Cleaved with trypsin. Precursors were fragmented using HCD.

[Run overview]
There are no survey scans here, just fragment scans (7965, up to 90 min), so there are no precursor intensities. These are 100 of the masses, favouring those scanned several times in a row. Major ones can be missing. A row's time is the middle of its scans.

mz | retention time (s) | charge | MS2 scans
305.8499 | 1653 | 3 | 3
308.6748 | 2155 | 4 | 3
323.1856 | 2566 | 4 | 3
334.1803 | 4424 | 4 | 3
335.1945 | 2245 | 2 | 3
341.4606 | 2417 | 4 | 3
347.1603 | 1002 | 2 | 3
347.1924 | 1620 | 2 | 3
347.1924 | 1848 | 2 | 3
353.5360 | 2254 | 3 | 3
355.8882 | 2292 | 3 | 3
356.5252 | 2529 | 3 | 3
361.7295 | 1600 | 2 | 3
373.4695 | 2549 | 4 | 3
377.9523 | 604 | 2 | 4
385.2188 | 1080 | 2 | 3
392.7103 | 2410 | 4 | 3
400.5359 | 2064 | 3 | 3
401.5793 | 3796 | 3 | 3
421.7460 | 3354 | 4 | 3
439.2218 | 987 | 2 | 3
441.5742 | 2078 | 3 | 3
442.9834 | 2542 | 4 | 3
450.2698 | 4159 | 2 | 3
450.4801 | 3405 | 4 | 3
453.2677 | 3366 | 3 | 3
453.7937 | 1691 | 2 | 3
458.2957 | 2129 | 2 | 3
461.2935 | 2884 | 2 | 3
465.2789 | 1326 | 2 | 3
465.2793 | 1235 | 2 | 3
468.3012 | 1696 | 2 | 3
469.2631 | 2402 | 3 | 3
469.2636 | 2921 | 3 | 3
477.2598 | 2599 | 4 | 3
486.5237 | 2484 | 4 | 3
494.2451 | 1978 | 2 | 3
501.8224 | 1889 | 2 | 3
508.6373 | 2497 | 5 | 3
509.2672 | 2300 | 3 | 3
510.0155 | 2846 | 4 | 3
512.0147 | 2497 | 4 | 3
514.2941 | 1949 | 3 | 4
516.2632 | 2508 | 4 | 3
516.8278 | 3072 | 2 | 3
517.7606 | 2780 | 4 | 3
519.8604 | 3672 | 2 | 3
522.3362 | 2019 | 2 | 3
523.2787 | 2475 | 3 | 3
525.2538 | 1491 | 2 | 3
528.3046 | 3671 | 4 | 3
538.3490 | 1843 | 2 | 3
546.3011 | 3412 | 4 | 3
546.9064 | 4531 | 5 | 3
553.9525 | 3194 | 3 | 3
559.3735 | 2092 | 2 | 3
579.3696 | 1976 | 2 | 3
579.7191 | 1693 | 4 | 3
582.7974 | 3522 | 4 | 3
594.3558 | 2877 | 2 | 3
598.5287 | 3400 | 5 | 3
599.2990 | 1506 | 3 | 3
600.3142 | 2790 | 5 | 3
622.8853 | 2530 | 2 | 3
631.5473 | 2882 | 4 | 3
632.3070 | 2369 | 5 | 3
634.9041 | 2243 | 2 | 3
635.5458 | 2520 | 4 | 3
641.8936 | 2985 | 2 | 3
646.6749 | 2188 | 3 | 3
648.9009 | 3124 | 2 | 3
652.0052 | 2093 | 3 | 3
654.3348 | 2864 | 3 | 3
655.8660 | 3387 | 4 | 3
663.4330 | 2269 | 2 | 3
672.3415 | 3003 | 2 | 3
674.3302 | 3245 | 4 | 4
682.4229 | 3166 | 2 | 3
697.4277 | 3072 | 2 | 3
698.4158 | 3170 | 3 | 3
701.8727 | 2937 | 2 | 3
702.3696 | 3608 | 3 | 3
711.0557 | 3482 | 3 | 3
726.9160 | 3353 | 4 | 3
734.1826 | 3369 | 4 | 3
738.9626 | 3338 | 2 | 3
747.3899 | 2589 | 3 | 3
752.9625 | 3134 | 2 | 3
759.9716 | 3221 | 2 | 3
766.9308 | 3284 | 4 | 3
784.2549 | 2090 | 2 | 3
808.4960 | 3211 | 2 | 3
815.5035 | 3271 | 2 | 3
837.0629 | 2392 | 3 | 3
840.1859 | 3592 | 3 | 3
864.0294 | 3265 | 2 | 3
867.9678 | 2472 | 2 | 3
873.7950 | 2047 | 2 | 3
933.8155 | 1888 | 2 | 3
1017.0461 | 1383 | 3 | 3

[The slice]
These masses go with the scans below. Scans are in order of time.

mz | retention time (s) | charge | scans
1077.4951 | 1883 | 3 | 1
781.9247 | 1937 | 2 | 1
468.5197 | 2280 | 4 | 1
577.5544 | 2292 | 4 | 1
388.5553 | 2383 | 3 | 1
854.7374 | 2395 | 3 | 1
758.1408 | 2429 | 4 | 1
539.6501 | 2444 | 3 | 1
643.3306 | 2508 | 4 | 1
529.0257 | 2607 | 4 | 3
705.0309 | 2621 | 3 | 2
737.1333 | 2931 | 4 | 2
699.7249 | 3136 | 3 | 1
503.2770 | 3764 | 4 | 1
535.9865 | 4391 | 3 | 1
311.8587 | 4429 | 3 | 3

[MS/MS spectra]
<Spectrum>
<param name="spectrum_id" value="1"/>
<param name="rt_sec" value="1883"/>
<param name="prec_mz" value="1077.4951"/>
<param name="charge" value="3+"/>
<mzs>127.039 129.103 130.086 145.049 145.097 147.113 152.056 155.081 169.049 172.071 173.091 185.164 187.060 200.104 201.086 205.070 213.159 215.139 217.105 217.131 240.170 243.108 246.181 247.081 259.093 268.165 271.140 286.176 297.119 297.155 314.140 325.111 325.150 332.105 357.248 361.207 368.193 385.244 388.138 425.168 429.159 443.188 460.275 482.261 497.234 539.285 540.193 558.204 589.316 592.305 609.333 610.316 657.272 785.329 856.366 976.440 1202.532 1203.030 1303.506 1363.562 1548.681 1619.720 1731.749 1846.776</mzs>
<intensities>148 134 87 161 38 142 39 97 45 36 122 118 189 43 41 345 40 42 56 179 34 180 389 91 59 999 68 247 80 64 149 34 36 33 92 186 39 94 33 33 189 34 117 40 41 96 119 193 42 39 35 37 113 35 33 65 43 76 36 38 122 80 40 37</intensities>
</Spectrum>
Peaks accounted for: {"y1-H2O": 129.103, "y1-NH3": 130.086, "a2": 145.097, "y1": 147.113, "b2-H2O": 155.081, "int(NG)": 172.071, "b2": 173.091, "int(IV-CO)": 185.164, "int(QA)": 200.104, "int(AE)": 201.086, "int(IV)": 213.159, "int(TI)": 215.139, "int(NGA)": 243.108, "y2": 246.181, "int(EE)": 259.093, "b3-H2O": 268.165, "int(VNG)": 271.140, "b3": 286.176, "int(TDD)": 332.105, "a4": 357.248, "y3": 361.207, "b4": 385.244, "int(PTDD)": 429.159, "y4": 460.275, "b5-NH3": 482.261, "b6-NH3": 539.285, "int(PTDDE)": 558.204, "y5": 589.316, "b7-H2O": 609.333, "b7-NH3": 610.316, "int(PTDDEV)": 657.272, "y8": 976.440, "y21++": 1202.532, "y21++ isotope": 1203.030, "y11": 1363.562, "y13": 1548.681, "y14": 1619.720}
Best hit: ATIVNGAAEPTDDEVQAGKEEEEEEEVDVK (confidence 90%)

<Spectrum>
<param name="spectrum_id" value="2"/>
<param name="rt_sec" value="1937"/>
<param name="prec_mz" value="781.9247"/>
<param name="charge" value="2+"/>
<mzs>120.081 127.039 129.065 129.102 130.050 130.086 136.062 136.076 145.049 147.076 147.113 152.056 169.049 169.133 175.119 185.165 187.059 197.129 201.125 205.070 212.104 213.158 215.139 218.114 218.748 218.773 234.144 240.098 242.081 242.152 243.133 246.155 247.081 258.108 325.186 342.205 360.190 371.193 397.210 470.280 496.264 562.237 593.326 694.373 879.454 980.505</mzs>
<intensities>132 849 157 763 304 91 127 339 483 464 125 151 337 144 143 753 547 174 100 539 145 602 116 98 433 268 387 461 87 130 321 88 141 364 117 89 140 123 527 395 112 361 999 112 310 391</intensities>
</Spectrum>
Peaks accounted for: {"y1-H2O": 129.102, "y1-NH3": 130.086, "imm. Y": 136.076, "y1": 147.113, "a2": 185.165, "b2": 213.158, "y2": 234.144, "b3": 342.205, "int(PVY)": 360.190, "int(LEQ)": 371.193, "y3": 397.210, "y5": 593.326, "y6": 694.373, "y8": 879.454, "y9": 980.505}
Best hit: VLEQLTGQTPVYSK (confidence 99%)

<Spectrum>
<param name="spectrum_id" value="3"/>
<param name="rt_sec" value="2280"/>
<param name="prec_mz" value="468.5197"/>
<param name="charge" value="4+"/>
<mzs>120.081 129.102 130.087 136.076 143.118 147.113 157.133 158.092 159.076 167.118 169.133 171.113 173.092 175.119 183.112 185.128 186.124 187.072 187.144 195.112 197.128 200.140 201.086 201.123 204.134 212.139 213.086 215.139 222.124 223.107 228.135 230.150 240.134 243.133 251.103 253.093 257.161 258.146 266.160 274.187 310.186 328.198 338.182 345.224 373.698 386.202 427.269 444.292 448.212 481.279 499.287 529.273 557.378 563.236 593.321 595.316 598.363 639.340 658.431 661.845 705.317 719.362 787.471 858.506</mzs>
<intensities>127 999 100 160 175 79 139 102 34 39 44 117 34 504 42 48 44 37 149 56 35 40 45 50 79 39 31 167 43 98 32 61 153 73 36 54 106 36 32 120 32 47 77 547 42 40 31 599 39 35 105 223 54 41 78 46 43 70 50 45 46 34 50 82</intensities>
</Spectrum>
Peaks accounted for: {"y1-NH3": 158.092, "y1": 175.119, "a2": 215.139, "b2": 243.133, "y2-NH3": 257.161, "y2": 274.187, "b6++": 328.198, "y3": 345.224, "int(EKQ)": 386.202, "y4-NH3": 427.269, "y4": 444.292, "b4-H2O": 481.279, "b4": 499.287, "y5": 557.378, "b5": 598.363, "y6": 658.431, "y7": 787.471, "y8": 858.506}
Best hit: LEKQVGETKAETIVAVR (confidence 99%)

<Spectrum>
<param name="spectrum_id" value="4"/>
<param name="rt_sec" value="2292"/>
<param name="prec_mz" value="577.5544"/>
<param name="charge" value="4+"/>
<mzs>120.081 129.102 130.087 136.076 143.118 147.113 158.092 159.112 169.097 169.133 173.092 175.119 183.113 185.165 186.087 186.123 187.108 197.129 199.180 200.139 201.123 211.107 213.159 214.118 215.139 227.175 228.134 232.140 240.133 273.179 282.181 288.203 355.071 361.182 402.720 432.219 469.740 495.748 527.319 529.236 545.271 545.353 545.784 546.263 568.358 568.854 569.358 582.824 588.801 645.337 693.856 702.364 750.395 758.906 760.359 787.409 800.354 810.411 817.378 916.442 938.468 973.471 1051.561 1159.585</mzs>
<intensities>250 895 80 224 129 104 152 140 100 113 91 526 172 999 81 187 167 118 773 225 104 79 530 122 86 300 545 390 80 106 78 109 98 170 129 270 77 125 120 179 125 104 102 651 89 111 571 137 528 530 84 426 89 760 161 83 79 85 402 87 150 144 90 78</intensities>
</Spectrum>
Peaks accounted for: {"y1-NH3": 158.092, "y1": 175.119, "a2": 199.180, "b2": 227.175, "y2": 232.140, "y3": 361.182, "y4": 432.219, "y5-NH3": 529.236, "y5": 546.263, "b11++": 582.824, "y6": 645.337, "y7": 760.359, "y8-NH3": 800.354, "y8": 817.378, "y9": 916.442}
Best hit: LITAKDHASVQLNVGDVNAEGR (confidence 99%)

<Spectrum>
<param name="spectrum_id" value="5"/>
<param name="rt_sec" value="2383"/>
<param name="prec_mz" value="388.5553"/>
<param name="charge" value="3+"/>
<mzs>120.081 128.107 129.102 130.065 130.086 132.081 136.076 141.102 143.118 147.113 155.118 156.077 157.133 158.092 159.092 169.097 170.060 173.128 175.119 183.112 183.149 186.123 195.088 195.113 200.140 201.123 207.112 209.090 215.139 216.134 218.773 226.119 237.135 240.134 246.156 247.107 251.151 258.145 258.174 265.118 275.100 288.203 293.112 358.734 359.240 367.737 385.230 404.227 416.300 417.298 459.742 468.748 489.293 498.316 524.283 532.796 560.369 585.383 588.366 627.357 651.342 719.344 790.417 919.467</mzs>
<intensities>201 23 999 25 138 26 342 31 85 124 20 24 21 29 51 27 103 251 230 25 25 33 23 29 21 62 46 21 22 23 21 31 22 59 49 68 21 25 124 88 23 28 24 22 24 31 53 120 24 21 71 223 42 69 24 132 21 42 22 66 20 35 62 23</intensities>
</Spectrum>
Peaks accounted for: {"imm. Y": 136.076, "y1-NH3": 158.092, "y1": 175.119, "y2": 246.156, "y4++": 258.174, "y3-NH3": 385.230, "y6++": 404.227, "y7-H2O++": 459.742, "y7++": 468.748, "y4-NH3": 498.316, "y8-NH3++": 524.283, "y8++": 532.796, "y5-NH3": 627.357, "y6-NH3": 790.417, "y7-NH3": 919.467}
Best hit: VKEYELRAR (confidence 99%)

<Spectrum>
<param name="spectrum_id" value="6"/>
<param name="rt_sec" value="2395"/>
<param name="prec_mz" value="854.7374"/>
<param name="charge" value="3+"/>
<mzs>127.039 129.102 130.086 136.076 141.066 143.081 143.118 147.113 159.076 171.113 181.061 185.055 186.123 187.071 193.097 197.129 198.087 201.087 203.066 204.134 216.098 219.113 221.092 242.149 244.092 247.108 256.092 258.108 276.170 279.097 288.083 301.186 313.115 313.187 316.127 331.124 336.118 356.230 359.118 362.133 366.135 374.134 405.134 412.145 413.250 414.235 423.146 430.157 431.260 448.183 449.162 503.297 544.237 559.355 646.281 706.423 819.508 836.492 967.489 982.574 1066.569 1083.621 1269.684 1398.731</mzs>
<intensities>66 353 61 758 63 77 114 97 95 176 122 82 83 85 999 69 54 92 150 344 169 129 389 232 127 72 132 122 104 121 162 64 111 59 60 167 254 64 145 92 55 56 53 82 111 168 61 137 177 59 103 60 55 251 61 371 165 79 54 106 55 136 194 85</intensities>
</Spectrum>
Peaks accounted for: {"y1-H2O": 129.102, "y1-NH3": 130.086, "imm. Y": 136.076, "int(SA-H2O)": 141.066, "int(AA)": 143.081, "int(GL-CO)": 143.118, "y1": 147.113, "int(SA)": 159.076, "int(GL)": 171.113, "int(DS-H2O)": 185.055, "y2-H2O": 186.123, "int(AD)": 187.071, "a2": 193.097, "int(SAG-H2O)": 198.087, "int(AE)": 201.087, "int(DS)": 203.066, "y2": 204.134, "int(SAG)": 216.098, "b2": 221.092, "int(AGL)": 242.149, "int(ADG)": 244.092, "int(AAD)": 258.108, "int(FK)": 276.170, "int(YD)": 279.097, "int(DGD)": 288.083, "int(AGLA)": 313.187, "int(DSAG)": 331.124, "b3": 336.118, "int(KQV)": 356.230, "int(ADGD)": 359.118, "y4-H2O": 413.250, "y4-NH3": 414.235, "b4": 423.146, "y4": 431.260, "int(FKQV)": 503.297, "y5": 559.355, "b7-H2O": 646.281, "y6": 706.423, "y7": 819.508, "y8": 982.574, "y9": 1083.621, "y11": 1269.684, "y12": 1398.731}
Best hit: GYDSAGLAADGDAEGETYIFKQVGK (confidence 99%)

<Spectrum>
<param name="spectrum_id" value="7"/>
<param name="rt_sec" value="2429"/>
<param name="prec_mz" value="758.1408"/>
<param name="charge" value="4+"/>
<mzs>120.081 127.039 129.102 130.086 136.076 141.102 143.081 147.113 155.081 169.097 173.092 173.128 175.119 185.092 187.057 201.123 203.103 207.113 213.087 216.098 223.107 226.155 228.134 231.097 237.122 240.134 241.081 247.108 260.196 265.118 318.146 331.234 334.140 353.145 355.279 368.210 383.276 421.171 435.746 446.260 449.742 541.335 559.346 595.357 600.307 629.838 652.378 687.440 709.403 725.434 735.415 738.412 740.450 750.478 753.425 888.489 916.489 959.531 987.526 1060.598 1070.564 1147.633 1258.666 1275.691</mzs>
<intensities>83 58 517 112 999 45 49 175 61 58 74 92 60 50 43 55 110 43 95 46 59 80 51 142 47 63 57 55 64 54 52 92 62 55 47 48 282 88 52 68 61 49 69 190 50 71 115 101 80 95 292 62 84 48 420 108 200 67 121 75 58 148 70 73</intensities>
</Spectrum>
Peaks accounted for: {"y1-H2O": 129.102, "y1-NH3": 130.086, "imm. Y": 136.076, "y1": 147.113, "int(AT-H2O)": 155.081, "int(AT)": 173.092, "int(TV-CO)": 173.128, "int(PD-CO)": 185.092, "int(TV)": 201.123, "int(TE-CO)": 203.103, "int(PD)": 213.087, "int(QS)": 216.098, "int(VQ)": 228.134, "int(TE)": 231.097, "int(TY-CO)": 237.122, "int(TY-H2O)": 247.108, "y2": 260.196, "int(TY)": 265.118, "y3": 331.234, "a3": 355.279, "b7-H2O++": 368.210, "b3": 383.276, "y4": 446.260, "b8-H2O++": 449.742, "y5-H2O": 541.335, "y5": 559.346, "b5": 595.357, "b11-H2O++": 600.307, "y12-NH3++": 629.838, "b6": 652.378, "y6": 687.440, "a7": 725.434, "b7-H2O": 735.415, "y14++": 738.412, "b7": 753.425, "a8": 888.489, "b8": 916.489, "a9": 959.531, "b9": 987.526, "y10": 1060.598, "b10-H2O": 1070.564, "y11": 1147.633, "y12-NH3": 1258.666, "y12": 1275.691}
Best hit: RILPDGTYATESSYTVQSSNTAKLDAIK (confidence 99%)

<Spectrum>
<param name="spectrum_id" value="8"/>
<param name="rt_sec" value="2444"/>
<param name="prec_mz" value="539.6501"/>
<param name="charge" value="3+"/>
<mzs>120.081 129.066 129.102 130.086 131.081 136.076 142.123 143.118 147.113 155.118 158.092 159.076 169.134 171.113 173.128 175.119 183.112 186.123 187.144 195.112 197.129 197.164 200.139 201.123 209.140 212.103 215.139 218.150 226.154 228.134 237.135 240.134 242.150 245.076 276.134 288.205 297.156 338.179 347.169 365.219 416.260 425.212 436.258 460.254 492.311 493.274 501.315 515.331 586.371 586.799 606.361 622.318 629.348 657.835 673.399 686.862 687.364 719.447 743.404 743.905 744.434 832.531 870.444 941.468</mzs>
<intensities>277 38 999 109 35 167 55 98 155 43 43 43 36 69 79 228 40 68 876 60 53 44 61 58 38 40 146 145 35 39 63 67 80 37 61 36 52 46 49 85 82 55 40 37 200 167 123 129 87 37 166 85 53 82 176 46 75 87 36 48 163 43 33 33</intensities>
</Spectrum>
Peaks accounted for: {"imm. F": 120.081, "y1-H2O": 129.102, "y1-NH3": 130.086, "y1": 147.113, "y3++": 183.112, "a2": 187.144, "b2-H2O": 197.129, "y2-H2O": 200.139, "y2-NH3": 201.123, "b2": 215.139, "y2": 218.150, "int(IGA)": 242.150, "int(GAF)": 276.134, "int(GAFA)": 347.169, "y3": 365.219, "y4": 436.258, "y5": 493.274, "y6": 606.361, "y7": 719.447, "y8": 832.531}
Best hit: TIEGKQQLIIGAFAK (confidence 99%)

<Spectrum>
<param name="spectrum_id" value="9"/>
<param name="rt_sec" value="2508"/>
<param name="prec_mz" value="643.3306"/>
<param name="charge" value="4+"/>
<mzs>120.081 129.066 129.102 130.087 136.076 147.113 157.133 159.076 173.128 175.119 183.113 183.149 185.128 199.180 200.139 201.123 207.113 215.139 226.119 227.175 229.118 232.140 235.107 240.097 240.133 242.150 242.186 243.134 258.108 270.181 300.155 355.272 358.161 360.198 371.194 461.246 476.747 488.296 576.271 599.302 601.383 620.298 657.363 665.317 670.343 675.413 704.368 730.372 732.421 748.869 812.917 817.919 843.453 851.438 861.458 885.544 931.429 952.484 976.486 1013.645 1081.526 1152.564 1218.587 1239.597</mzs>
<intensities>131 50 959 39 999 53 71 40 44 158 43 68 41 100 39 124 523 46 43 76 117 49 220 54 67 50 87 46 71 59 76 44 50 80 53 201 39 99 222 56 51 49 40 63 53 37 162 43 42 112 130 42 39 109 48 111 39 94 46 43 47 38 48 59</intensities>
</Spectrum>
Peaks accounted for: {"imm. F": 120.081, "imm. Y": 136.076, "int(AL-CO)": 157.133, "int(GT)": 159.076, "int(TV-CO)": 173.128, "y1": 175.119, "int(TV-H2O)": 183.113, "int(AL)": 185.128, "int(TV)": 201.123, "a2": 207.113, "int(LE-CO)": 215.139, "int(LD)": 229.118, "b2": 235.107, "int(EQ-H2O)": 240.097, "int(QI)": 242.150, "int(LE)": 243.134, "int(EQ)": 258.108, "int(ALD)": 300.155, "int(DLE)": 358.161, "int(LEQ)": 371.194, "y4": 461.246, "y8++": 476.747, "y5": 576.271, "y11++": 620.298, "b12-H2O++": 657.363, "y6": 704.368, "y14++": 748.869, "y15++": 812.917, "y7": 851.438, "y8": 952.484, "y9": 1081.526, "y10": 1152.564, "y11": 1239.597}
Best hit: YALDLEQIKGTVSAETFKDASQR (confidence 99%)
Probable co-eluting peptide: IKLLIQNQDEMLKQGR, charge 3, m/z 643.03; its peaks: y2 232.140, b2 242.186, b3 355.272, y3 360.198, y4 488.296, y6 732.421, y7 861.458, y8 976.486, y10 1218.587

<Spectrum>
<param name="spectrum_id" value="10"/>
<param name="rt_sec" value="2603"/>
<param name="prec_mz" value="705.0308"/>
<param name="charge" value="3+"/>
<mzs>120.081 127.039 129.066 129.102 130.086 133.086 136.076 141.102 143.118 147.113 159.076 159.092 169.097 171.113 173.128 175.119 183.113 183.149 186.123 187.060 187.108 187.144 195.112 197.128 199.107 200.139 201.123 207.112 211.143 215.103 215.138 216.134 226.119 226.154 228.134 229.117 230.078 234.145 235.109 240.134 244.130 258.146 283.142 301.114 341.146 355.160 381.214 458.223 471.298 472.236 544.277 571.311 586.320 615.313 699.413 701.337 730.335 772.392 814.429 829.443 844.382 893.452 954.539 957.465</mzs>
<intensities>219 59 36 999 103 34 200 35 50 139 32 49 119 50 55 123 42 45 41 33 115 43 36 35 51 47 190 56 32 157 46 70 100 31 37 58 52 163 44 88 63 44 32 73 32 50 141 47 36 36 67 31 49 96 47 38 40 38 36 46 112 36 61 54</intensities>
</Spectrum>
Peaks accounted for: {"imm. F": 120.081, "y1-H2O": 129.102, "y1-NH3": 130.086, "imm. Y": 136.076, "y1": 147.113, "a2": 187.108, "b2": 215.103, "y2-H2O": 216.134, "int(SGV-H2O)": 226.119, "y2": 234.145, "int(ISG-H2O)": 240.134, "int(SGV)": 244.130, "int(ISG)": 258.146, "int(NDA)": 301.114, "y3": 381.214, "int(KVDD)": 458.223, "b5": 472.236, "y4": 544.277, "b6": 571.311, "y5": 615.313, "y6": 730.335, "y7": 844.382, "y16++": 893.452, "y8": 957.465}
Best hit: VDISGVKVDDKINDAYFSK (confidence 99%)

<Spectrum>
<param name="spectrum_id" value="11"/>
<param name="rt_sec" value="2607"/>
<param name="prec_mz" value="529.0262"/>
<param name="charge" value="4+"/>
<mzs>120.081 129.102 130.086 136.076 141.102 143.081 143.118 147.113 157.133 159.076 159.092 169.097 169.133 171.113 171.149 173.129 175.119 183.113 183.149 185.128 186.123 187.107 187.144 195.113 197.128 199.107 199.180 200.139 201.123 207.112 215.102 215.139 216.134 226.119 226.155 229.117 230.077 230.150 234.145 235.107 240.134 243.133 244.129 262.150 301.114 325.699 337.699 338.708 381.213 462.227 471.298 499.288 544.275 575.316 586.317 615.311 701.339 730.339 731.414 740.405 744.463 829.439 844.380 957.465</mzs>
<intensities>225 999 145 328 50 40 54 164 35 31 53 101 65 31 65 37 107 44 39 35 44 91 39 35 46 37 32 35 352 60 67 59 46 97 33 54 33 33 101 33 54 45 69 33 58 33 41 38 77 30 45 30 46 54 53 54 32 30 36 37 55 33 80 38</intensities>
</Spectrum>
Same neutral mass as scan 10, at another charge and at about the same time. Recurring here: that scan's y1, y2, y3, y4, y5, y6, y7 and y8.
Peaks accounted for: {"imm. F": 120.081, "y1-H2O": 129.102, "y1-NH3": 130.086, "imm. Y": 136.076, "y1": 147.113, "a2": 187.107, "b2": 215.102, "y2-H2O": 216.134, "int(SGV-H2O)": 226.119, "y2": 234.145, "int(SGV)": 244.129, "int(NDA)": 301.114, "y3": 381.213, "y4": 544.275, "y5": 615.311, "y6": 730.339, "y7": 844.380, "y8": 957.465}
Best hit: VDISGVKVDDKINDAYFSK (confidence 99%)

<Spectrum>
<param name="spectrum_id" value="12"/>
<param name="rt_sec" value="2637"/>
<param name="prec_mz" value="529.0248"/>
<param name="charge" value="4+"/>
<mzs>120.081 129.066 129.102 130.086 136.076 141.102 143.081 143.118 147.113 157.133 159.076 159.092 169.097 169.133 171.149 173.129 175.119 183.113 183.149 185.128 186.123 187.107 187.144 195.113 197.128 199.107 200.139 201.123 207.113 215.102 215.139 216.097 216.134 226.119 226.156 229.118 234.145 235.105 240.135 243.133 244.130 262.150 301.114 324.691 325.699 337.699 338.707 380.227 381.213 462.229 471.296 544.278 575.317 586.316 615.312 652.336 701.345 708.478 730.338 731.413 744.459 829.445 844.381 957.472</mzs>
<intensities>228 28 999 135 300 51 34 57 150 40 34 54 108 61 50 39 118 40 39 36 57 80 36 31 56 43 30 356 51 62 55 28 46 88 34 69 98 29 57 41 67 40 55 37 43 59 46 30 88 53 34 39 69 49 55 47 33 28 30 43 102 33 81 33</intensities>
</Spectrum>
The same neutral mass as scan 10, at another charge. The peaks in common include scan 10's y1, y2, y3, y4, y5, y6, y7 and y8.
Peaks accounted for: {"imm. F": 120.081, "y1-H2O": 129.102, "y1-NH3": 130.086, "imm. Y": 136.076, "y1": 147.113, "a2": 187.107, "b2": 215.102, "y2-H2O": 216.134, "int(SGV-H2O)": 226.119, "y2": 234.145, "int(SGV)": 244.130, "int(NDA)": 301.114, "y3": 381.213, "y4": 544.278, "y5": 615.312, "y6": 730.338, "y7": 844.381, "y8": 957.472}
Best hit: VDISGVKVDDKINDAYFSK (confidence 99%)

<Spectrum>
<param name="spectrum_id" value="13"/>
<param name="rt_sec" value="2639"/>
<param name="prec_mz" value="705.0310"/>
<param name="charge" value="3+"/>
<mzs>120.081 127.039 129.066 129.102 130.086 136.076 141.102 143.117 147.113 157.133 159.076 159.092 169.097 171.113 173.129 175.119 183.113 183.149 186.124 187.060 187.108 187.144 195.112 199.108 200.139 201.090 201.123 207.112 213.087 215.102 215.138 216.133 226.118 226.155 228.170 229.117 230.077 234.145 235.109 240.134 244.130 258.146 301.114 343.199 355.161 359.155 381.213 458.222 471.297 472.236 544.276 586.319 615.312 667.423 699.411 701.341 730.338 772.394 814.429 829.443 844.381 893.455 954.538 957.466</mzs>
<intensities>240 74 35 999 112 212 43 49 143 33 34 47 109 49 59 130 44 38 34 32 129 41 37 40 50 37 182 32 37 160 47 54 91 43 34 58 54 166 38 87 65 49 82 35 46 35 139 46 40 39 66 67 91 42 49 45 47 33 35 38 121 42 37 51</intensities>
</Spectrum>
Same precursor as scan 10. The peaks in common include scan 10's y2, y3, y4, y5, y6, y7, y8 and y16++.
Peaks accounted for: {"imm. F": 120.081, "y1-H2O": 129.102, "y1-NH3": 130.086, "imm. Y": 136.076, "y1": 147.113, "a2": 187.108, "b2": 215.102, "y2-H2O": 216.133, "int(SGV-H2O)": 226.118, "y2": 234.145, "int(ISG-H2O)": 240.134, "int(SGV)": 244.130, "int(ISG)": 258.146, "int(NDA)": 301.114, "int(KVD)": 343.199, "int(DDK)": 359.155, "y3": 381.213, "int(KVDD)": 458.222, "b5": 472.236, "y4": 544.276, "y5": 615.312, "b7": 699.411, "y6": 730.338, "y7": 844.381, "y16++": 893.455, "y8": 957.466}
Best hit: VDISGVKVDDKINDAYFSK (confidence 99%)

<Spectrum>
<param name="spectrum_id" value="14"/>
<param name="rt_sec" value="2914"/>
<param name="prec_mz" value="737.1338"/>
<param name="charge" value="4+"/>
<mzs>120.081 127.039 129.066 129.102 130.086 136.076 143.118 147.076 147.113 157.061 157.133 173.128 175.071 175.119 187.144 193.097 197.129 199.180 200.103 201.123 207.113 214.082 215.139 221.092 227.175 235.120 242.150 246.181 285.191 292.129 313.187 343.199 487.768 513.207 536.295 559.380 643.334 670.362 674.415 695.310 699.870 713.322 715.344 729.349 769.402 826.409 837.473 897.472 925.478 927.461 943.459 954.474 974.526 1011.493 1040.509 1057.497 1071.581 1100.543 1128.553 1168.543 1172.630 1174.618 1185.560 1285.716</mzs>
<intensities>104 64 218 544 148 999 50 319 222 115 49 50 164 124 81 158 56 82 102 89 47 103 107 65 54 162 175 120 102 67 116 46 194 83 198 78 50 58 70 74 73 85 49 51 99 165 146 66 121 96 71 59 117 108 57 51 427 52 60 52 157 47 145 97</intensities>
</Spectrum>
Peaks accounted for: {"int(GA)": 129.066, "y1-H2O": 129.102, "y1-NH3": 130.086, "imm. Y": 136.076, "a2": 147.076, "y1": 147.113, "b2-H2O": 157.061, "int(SL-CO)": 173.128, "b2": 175.071, "int(IT-CO)": 187.144, "int(GY-CO)": 193.097, "int(IT-H2O)": 197.129, "int(II-CO)": 199.180, "int(AGA)": 200.103, "int(SL)": 201.123, "b3-H2O": 214.082, "int(IT)": 215.139, "int(GY)": 221.092, "int(II)": 227.175, "int(PH)": 235.120, "int(GAI)": 242.150, "y2": 246.181, "int(AGY)": 292.129, "int(AGAI)": 313.187, "y8++": 487.768, "int(PHYD)": 513.207, "y9++": 536.295, "y5": 559.380, "int(PHYDSL)": 713.322, "b8": 715.344, "y7": 837.473, "b10": 943.459, "y8": 974.526, "b12": 1057.497, "y9": 1071.581, "b14-NH3": 1168.543, "y10": 1172.630, "b14": 1185.560, "y11": 1285.716}
Best hit: SSGGNGVRLDGGAGYAGAIITPHYDSLLVK (confidence 99%)

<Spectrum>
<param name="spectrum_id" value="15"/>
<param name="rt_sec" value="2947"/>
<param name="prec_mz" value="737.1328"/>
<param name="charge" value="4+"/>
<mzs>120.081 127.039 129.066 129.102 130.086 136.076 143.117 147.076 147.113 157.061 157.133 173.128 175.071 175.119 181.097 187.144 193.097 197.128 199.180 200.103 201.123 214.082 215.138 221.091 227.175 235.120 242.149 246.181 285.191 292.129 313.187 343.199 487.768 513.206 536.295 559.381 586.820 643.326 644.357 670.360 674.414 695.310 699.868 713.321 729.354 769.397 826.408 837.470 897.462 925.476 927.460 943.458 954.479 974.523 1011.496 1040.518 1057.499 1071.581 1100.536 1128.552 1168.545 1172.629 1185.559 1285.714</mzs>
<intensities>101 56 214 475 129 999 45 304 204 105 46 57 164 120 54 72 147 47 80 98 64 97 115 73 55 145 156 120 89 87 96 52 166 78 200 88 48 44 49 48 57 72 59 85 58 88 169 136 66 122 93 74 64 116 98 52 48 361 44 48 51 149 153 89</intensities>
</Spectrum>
The same precursor as scan 14. Recurring here: scan 14's y5, y7, y8, y8++, y9, y9++, y10 and y11.
Peaks accounted for: {"int(GA)": 129.066, "y1-H2O": 129.102, "y1-NH3": 130.086, "imm. Y": 136.076, "a2": 147.076, "y1": 147.113, "b2-H2O": 157.061, "int(SL-CO)": 173.128, "b2": 175.071, "int(IT-CO)": 187.144, "int(GY-CO)": 193.097, "int(IT-H2O)": 197.128, "int(II-CO)": 199.180, "int(AGA)": 200.103, "int(SL)": 201.123, "b3-H2O": 214.082, "int(IT)": 215.138, "int(GY)": 221.091, "int(II)": 227.175, "int(PH)": 235.120, "int(GAI)": 242.149, "y2": 246.181, "int(AGY)": 292.129, "int(AGAI)": 313.187, "y8++": 487.768, "int(PHYD)": 513.206, "y9++": 536.295, "y5": 559.381, "y10++": 586.820, "y6": 674.414, "int(PHYDSL)": 713.321, "y7": 837.470, "b10": 943.458, "y8": 974.523, "b12": 1057.499, "y9": 1071.581, "y10": 1172.629, "b14": 1185.559, "y11": 1285.714}
Best hit: SSGGNGVRLDGGAGYAGAIITPHYDSLLVK (confidence 90%)

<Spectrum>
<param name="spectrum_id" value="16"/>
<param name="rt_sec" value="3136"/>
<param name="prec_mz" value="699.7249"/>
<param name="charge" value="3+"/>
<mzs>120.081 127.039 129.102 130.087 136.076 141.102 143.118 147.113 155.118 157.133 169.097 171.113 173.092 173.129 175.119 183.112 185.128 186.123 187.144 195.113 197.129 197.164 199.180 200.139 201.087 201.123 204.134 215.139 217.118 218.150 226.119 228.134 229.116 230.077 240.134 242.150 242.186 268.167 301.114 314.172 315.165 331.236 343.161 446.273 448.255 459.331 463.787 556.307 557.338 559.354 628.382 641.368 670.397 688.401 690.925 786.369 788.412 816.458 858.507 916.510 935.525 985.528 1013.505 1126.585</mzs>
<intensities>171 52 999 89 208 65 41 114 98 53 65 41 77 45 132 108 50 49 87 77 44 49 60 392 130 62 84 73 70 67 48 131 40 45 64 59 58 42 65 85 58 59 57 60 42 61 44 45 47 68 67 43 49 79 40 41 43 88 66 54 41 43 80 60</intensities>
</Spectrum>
Peaks accounted for: {"y1-H2O": 129.102, "y1-NH3": 130.087, "y1": 147.113, "a2": 200.139, "y2-NH3": 201.123, "y2": 218.150, "b2": 228.134, "int(NDA)": 301.114, "int(EAI)": 314.172, "a3": 315.165, "y3": 331.236, "b3": 343.161, "y4": 459.331, "y8": 858.507, "y17++": 935.525, "b9": 1013.505, "b10": 1126.585}
Best hit: NLDNTVREAILNDAVKIAK (confidence 99%)

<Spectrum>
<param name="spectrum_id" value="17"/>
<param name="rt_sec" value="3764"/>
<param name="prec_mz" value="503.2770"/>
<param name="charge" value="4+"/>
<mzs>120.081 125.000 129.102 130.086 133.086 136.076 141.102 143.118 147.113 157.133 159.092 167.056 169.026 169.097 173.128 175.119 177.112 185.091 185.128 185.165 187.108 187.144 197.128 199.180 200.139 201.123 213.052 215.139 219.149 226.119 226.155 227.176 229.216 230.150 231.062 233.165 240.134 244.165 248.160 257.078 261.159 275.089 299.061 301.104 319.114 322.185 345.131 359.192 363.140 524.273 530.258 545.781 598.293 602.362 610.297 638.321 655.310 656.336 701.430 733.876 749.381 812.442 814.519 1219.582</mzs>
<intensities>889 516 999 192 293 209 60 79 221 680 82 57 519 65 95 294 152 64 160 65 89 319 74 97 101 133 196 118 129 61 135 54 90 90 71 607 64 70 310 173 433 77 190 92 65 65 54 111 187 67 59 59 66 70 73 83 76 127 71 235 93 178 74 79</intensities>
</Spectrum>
Peaks accounted for: {"imm. F": 120.081, "y1-H2O": 129.102, "y1-NH3": 130.086, "y1": 147.113, "a2": 157.133, "b2": 185.128, "y2-H2O": 230.150, "y2": 248.160, "y3-H2O": 359.192, "y4": 524.273, "y5": 655.310, "y12++": 733.876}
Best hit: AILFVPKRAPFDMFETK (confidence 90%)

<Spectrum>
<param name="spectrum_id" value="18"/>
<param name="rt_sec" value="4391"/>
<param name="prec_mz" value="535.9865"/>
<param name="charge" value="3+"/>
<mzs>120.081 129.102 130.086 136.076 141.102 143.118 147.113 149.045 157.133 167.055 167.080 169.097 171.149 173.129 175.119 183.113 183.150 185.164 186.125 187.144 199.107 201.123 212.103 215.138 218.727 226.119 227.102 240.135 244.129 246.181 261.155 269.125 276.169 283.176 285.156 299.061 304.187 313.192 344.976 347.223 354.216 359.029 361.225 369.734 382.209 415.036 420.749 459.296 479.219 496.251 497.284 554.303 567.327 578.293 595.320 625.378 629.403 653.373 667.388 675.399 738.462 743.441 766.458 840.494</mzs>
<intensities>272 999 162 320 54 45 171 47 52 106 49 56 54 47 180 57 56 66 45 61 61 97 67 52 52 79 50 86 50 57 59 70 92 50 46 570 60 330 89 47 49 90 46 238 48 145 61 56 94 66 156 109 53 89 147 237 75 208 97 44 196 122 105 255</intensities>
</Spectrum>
Peaks accounted for: {"y1-H2O": 129.102, "y1-NH3": 130.086, "y1": 147.113, "y3++": 173.129, "y2": 246.181, "int(PNG)": 269.125, "int(NGL)": 285.156, "int(LPNG)": 382.209, "y8++": 420.749, "y4": 459.296, "int(PNGLN)": 496.251, "b4": 497.284, "b5": 554.303, "int(PNGLNV)": 595.320, "a6": 625.378, "y6": 629.403, "b6": 653.373, "a7": 738.462, "y7": 743.441, "b7": 766.458, "y8": 840.494}
Best hit: RKPDGVLPNGLNVVK (confidence 99%)

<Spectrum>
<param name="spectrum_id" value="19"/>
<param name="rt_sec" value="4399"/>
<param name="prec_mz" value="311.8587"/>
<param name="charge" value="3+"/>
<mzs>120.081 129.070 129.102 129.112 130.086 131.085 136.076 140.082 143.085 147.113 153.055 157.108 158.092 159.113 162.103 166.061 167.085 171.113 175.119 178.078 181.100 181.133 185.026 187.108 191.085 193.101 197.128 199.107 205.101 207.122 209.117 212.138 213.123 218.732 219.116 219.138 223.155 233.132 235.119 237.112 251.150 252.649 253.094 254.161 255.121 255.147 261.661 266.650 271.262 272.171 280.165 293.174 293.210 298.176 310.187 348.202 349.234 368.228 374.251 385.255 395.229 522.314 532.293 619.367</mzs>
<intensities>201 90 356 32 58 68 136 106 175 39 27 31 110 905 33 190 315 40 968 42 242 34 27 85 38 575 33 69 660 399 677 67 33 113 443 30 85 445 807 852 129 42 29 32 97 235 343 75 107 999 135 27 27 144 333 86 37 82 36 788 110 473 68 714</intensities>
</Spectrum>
Peaks accounted for: {"imm. R": 129.112, "y1-H2O": 157.108, "y1-NH3": 158.092, "y1": 175.119, "b2-NH3": 199.107, "y2-H2O": 254.161, "y2-NH3": 255.147, "y4++": 261.661, "b5-NH3++": 266.650, "y2": 272.171, "b3-NH3": 298.176, "y5++": 310.187, "int(PHL)": 348.202, "y3-NH3": 368.228, "y3": 385.255, "b4-NH3": 395.229, "y4": 522.314, "y5": 619.367}
Best hit: KSVPHLPR (confidence 99%)

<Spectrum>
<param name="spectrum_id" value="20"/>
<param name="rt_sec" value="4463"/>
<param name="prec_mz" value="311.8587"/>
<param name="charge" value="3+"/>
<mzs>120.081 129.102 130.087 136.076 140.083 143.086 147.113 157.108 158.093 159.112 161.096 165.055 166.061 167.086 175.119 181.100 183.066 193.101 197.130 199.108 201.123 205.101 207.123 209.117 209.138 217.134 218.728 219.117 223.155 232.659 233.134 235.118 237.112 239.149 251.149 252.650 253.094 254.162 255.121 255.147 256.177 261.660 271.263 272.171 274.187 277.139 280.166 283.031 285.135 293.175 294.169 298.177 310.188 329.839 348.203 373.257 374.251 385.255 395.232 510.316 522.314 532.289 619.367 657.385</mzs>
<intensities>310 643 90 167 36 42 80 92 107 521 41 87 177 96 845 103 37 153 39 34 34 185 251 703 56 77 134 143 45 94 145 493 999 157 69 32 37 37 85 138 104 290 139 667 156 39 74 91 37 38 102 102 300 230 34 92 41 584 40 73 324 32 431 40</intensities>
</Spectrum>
Same precursor as scan 19. Recurring here: scan 19's y1, y2, y3, y4, y4++, y5 and y5++.
Peaks accounted for: {"y1-H2O": 157.108, "y1-NH3": 158.093, "y1": 175.119, "b2-NH3": 199.108, "y2-H2O": 254.162, "y2-NH3": 255.147, "y4++": 261.660, "y2": 272.171, "b3-NH3": 298.177, "y5++": 310.188, "int(PHL)": 348.203, "y3": 385.255, "b4-NH3": 395.232, "y4": 522.314, "b5-NH3": 532.289, "y5": 619.367}
Best hit: KSVPHLPR (confidence 99%)

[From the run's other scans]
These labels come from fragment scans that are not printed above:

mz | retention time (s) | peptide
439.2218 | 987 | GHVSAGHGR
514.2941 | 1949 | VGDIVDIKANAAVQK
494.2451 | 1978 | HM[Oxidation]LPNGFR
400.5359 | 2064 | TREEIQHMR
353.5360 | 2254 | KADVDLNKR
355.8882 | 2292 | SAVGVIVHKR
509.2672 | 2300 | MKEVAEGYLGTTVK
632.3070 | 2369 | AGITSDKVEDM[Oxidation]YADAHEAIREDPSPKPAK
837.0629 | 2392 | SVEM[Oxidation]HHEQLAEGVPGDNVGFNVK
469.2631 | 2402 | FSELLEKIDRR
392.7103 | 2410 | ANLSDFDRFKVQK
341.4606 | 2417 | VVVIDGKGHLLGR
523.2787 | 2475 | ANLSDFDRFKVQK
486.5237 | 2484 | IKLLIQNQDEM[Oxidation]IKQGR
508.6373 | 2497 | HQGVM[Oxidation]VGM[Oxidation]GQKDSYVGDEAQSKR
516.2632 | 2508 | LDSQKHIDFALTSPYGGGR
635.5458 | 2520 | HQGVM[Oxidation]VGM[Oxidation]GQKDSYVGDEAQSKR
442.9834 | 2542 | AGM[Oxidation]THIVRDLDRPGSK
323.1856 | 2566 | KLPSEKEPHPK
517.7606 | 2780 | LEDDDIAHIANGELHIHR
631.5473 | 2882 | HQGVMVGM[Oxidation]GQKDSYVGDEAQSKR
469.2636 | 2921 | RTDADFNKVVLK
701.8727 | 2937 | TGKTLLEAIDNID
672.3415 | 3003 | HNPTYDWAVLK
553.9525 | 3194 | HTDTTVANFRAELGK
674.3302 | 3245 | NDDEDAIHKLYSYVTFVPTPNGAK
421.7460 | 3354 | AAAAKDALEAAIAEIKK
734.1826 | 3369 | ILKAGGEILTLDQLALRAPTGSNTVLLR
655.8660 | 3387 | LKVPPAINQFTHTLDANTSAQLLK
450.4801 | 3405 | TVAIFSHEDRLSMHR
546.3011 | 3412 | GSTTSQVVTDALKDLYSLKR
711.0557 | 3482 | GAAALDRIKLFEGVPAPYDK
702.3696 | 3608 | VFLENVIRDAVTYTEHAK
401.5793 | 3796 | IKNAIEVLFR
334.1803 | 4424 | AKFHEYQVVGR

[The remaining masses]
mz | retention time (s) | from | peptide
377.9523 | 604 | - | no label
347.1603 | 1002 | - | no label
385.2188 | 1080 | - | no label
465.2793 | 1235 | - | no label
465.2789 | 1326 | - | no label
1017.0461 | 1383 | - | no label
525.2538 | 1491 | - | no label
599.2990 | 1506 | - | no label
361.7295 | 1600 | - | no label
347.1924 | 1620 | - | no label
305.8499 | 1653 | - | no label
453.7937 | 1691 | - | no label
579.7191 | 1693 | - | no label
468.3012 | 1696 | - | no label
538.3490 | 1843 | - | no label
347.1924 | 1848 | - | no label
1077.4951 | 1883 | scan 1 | ATIVNGAAEPTDDEVQAGKEEEEEEEVDVK
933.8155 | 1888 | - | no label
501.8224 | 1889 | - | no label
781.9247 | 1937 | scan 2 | VLEQLTGQTPVYSK
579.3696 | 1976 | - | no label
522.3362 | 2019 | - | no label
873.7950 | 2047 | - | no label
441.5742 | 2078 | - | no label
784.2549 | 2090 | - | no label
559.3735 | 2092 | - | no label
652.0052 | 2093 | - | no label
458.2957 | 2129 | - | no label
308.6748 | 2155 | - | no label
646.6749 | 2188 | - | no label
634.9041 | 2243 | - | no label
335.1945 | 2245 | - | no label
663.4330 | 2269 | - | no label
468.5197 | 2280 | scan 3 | LEKQVGETKAETIVAVR
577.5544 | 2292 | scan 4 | LITAKDHASVQLNVGDVNAEGR
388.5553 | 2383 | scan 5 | VKEYELRAR
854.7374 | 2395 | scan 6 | GYDSAGLAADGDAEGETYIFKQVGK
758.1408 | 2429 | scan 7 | RILPDGTYATESSYTVQSSNTAKLDAIK
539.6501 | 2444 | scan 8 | TIEGKQQLIIGAFAK
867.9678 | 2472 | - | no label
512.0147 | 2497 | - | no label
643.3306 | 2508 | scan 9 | YALDLEQIKGTVSAETFKDASQR
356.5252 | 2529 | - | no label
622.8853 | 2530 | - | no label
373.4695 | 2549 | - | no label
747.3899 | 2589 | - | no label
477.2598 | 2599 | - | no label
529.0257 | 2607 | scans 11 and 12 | VDISGVKVDDKINDAYFSK
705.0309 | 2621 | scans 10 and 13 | VDISGVKVDDKINDAYFSK
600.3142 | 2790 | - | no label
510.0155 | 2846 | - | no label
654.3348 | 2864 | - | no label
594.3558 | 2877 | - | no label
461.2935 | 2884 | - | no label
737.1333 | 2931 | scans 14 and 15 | SSGGNGVRLDGGAGYAGAIITPHYDSLLVK
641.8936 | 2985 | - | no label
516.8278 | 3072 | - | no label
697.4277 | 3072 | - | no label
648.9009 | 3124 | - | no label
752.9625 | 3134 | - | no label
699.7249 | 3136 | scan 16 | NLDNTVREAILNDAVKIAK
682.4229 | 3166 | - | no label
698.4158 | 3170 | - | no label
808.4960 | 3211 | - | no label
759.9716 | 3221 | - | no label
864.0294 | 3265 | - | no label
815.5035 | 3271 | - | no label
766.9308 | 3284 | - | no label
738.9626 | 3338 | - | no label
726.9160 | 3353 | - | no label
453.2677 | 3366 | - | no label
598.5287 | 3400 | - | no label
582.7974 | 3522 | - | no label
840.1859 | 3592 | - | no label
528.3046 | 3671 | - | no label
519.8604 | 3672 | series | likely an ethoxylated polymer, one of a series with steps of C2H4O
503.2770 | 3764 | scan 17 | AILFVPKRAPFDMFETK
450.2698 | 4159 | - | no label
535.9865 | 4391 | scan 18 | RKPDGVLPNGLNVVK
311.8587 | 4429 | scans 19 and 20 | KSVPHLPR
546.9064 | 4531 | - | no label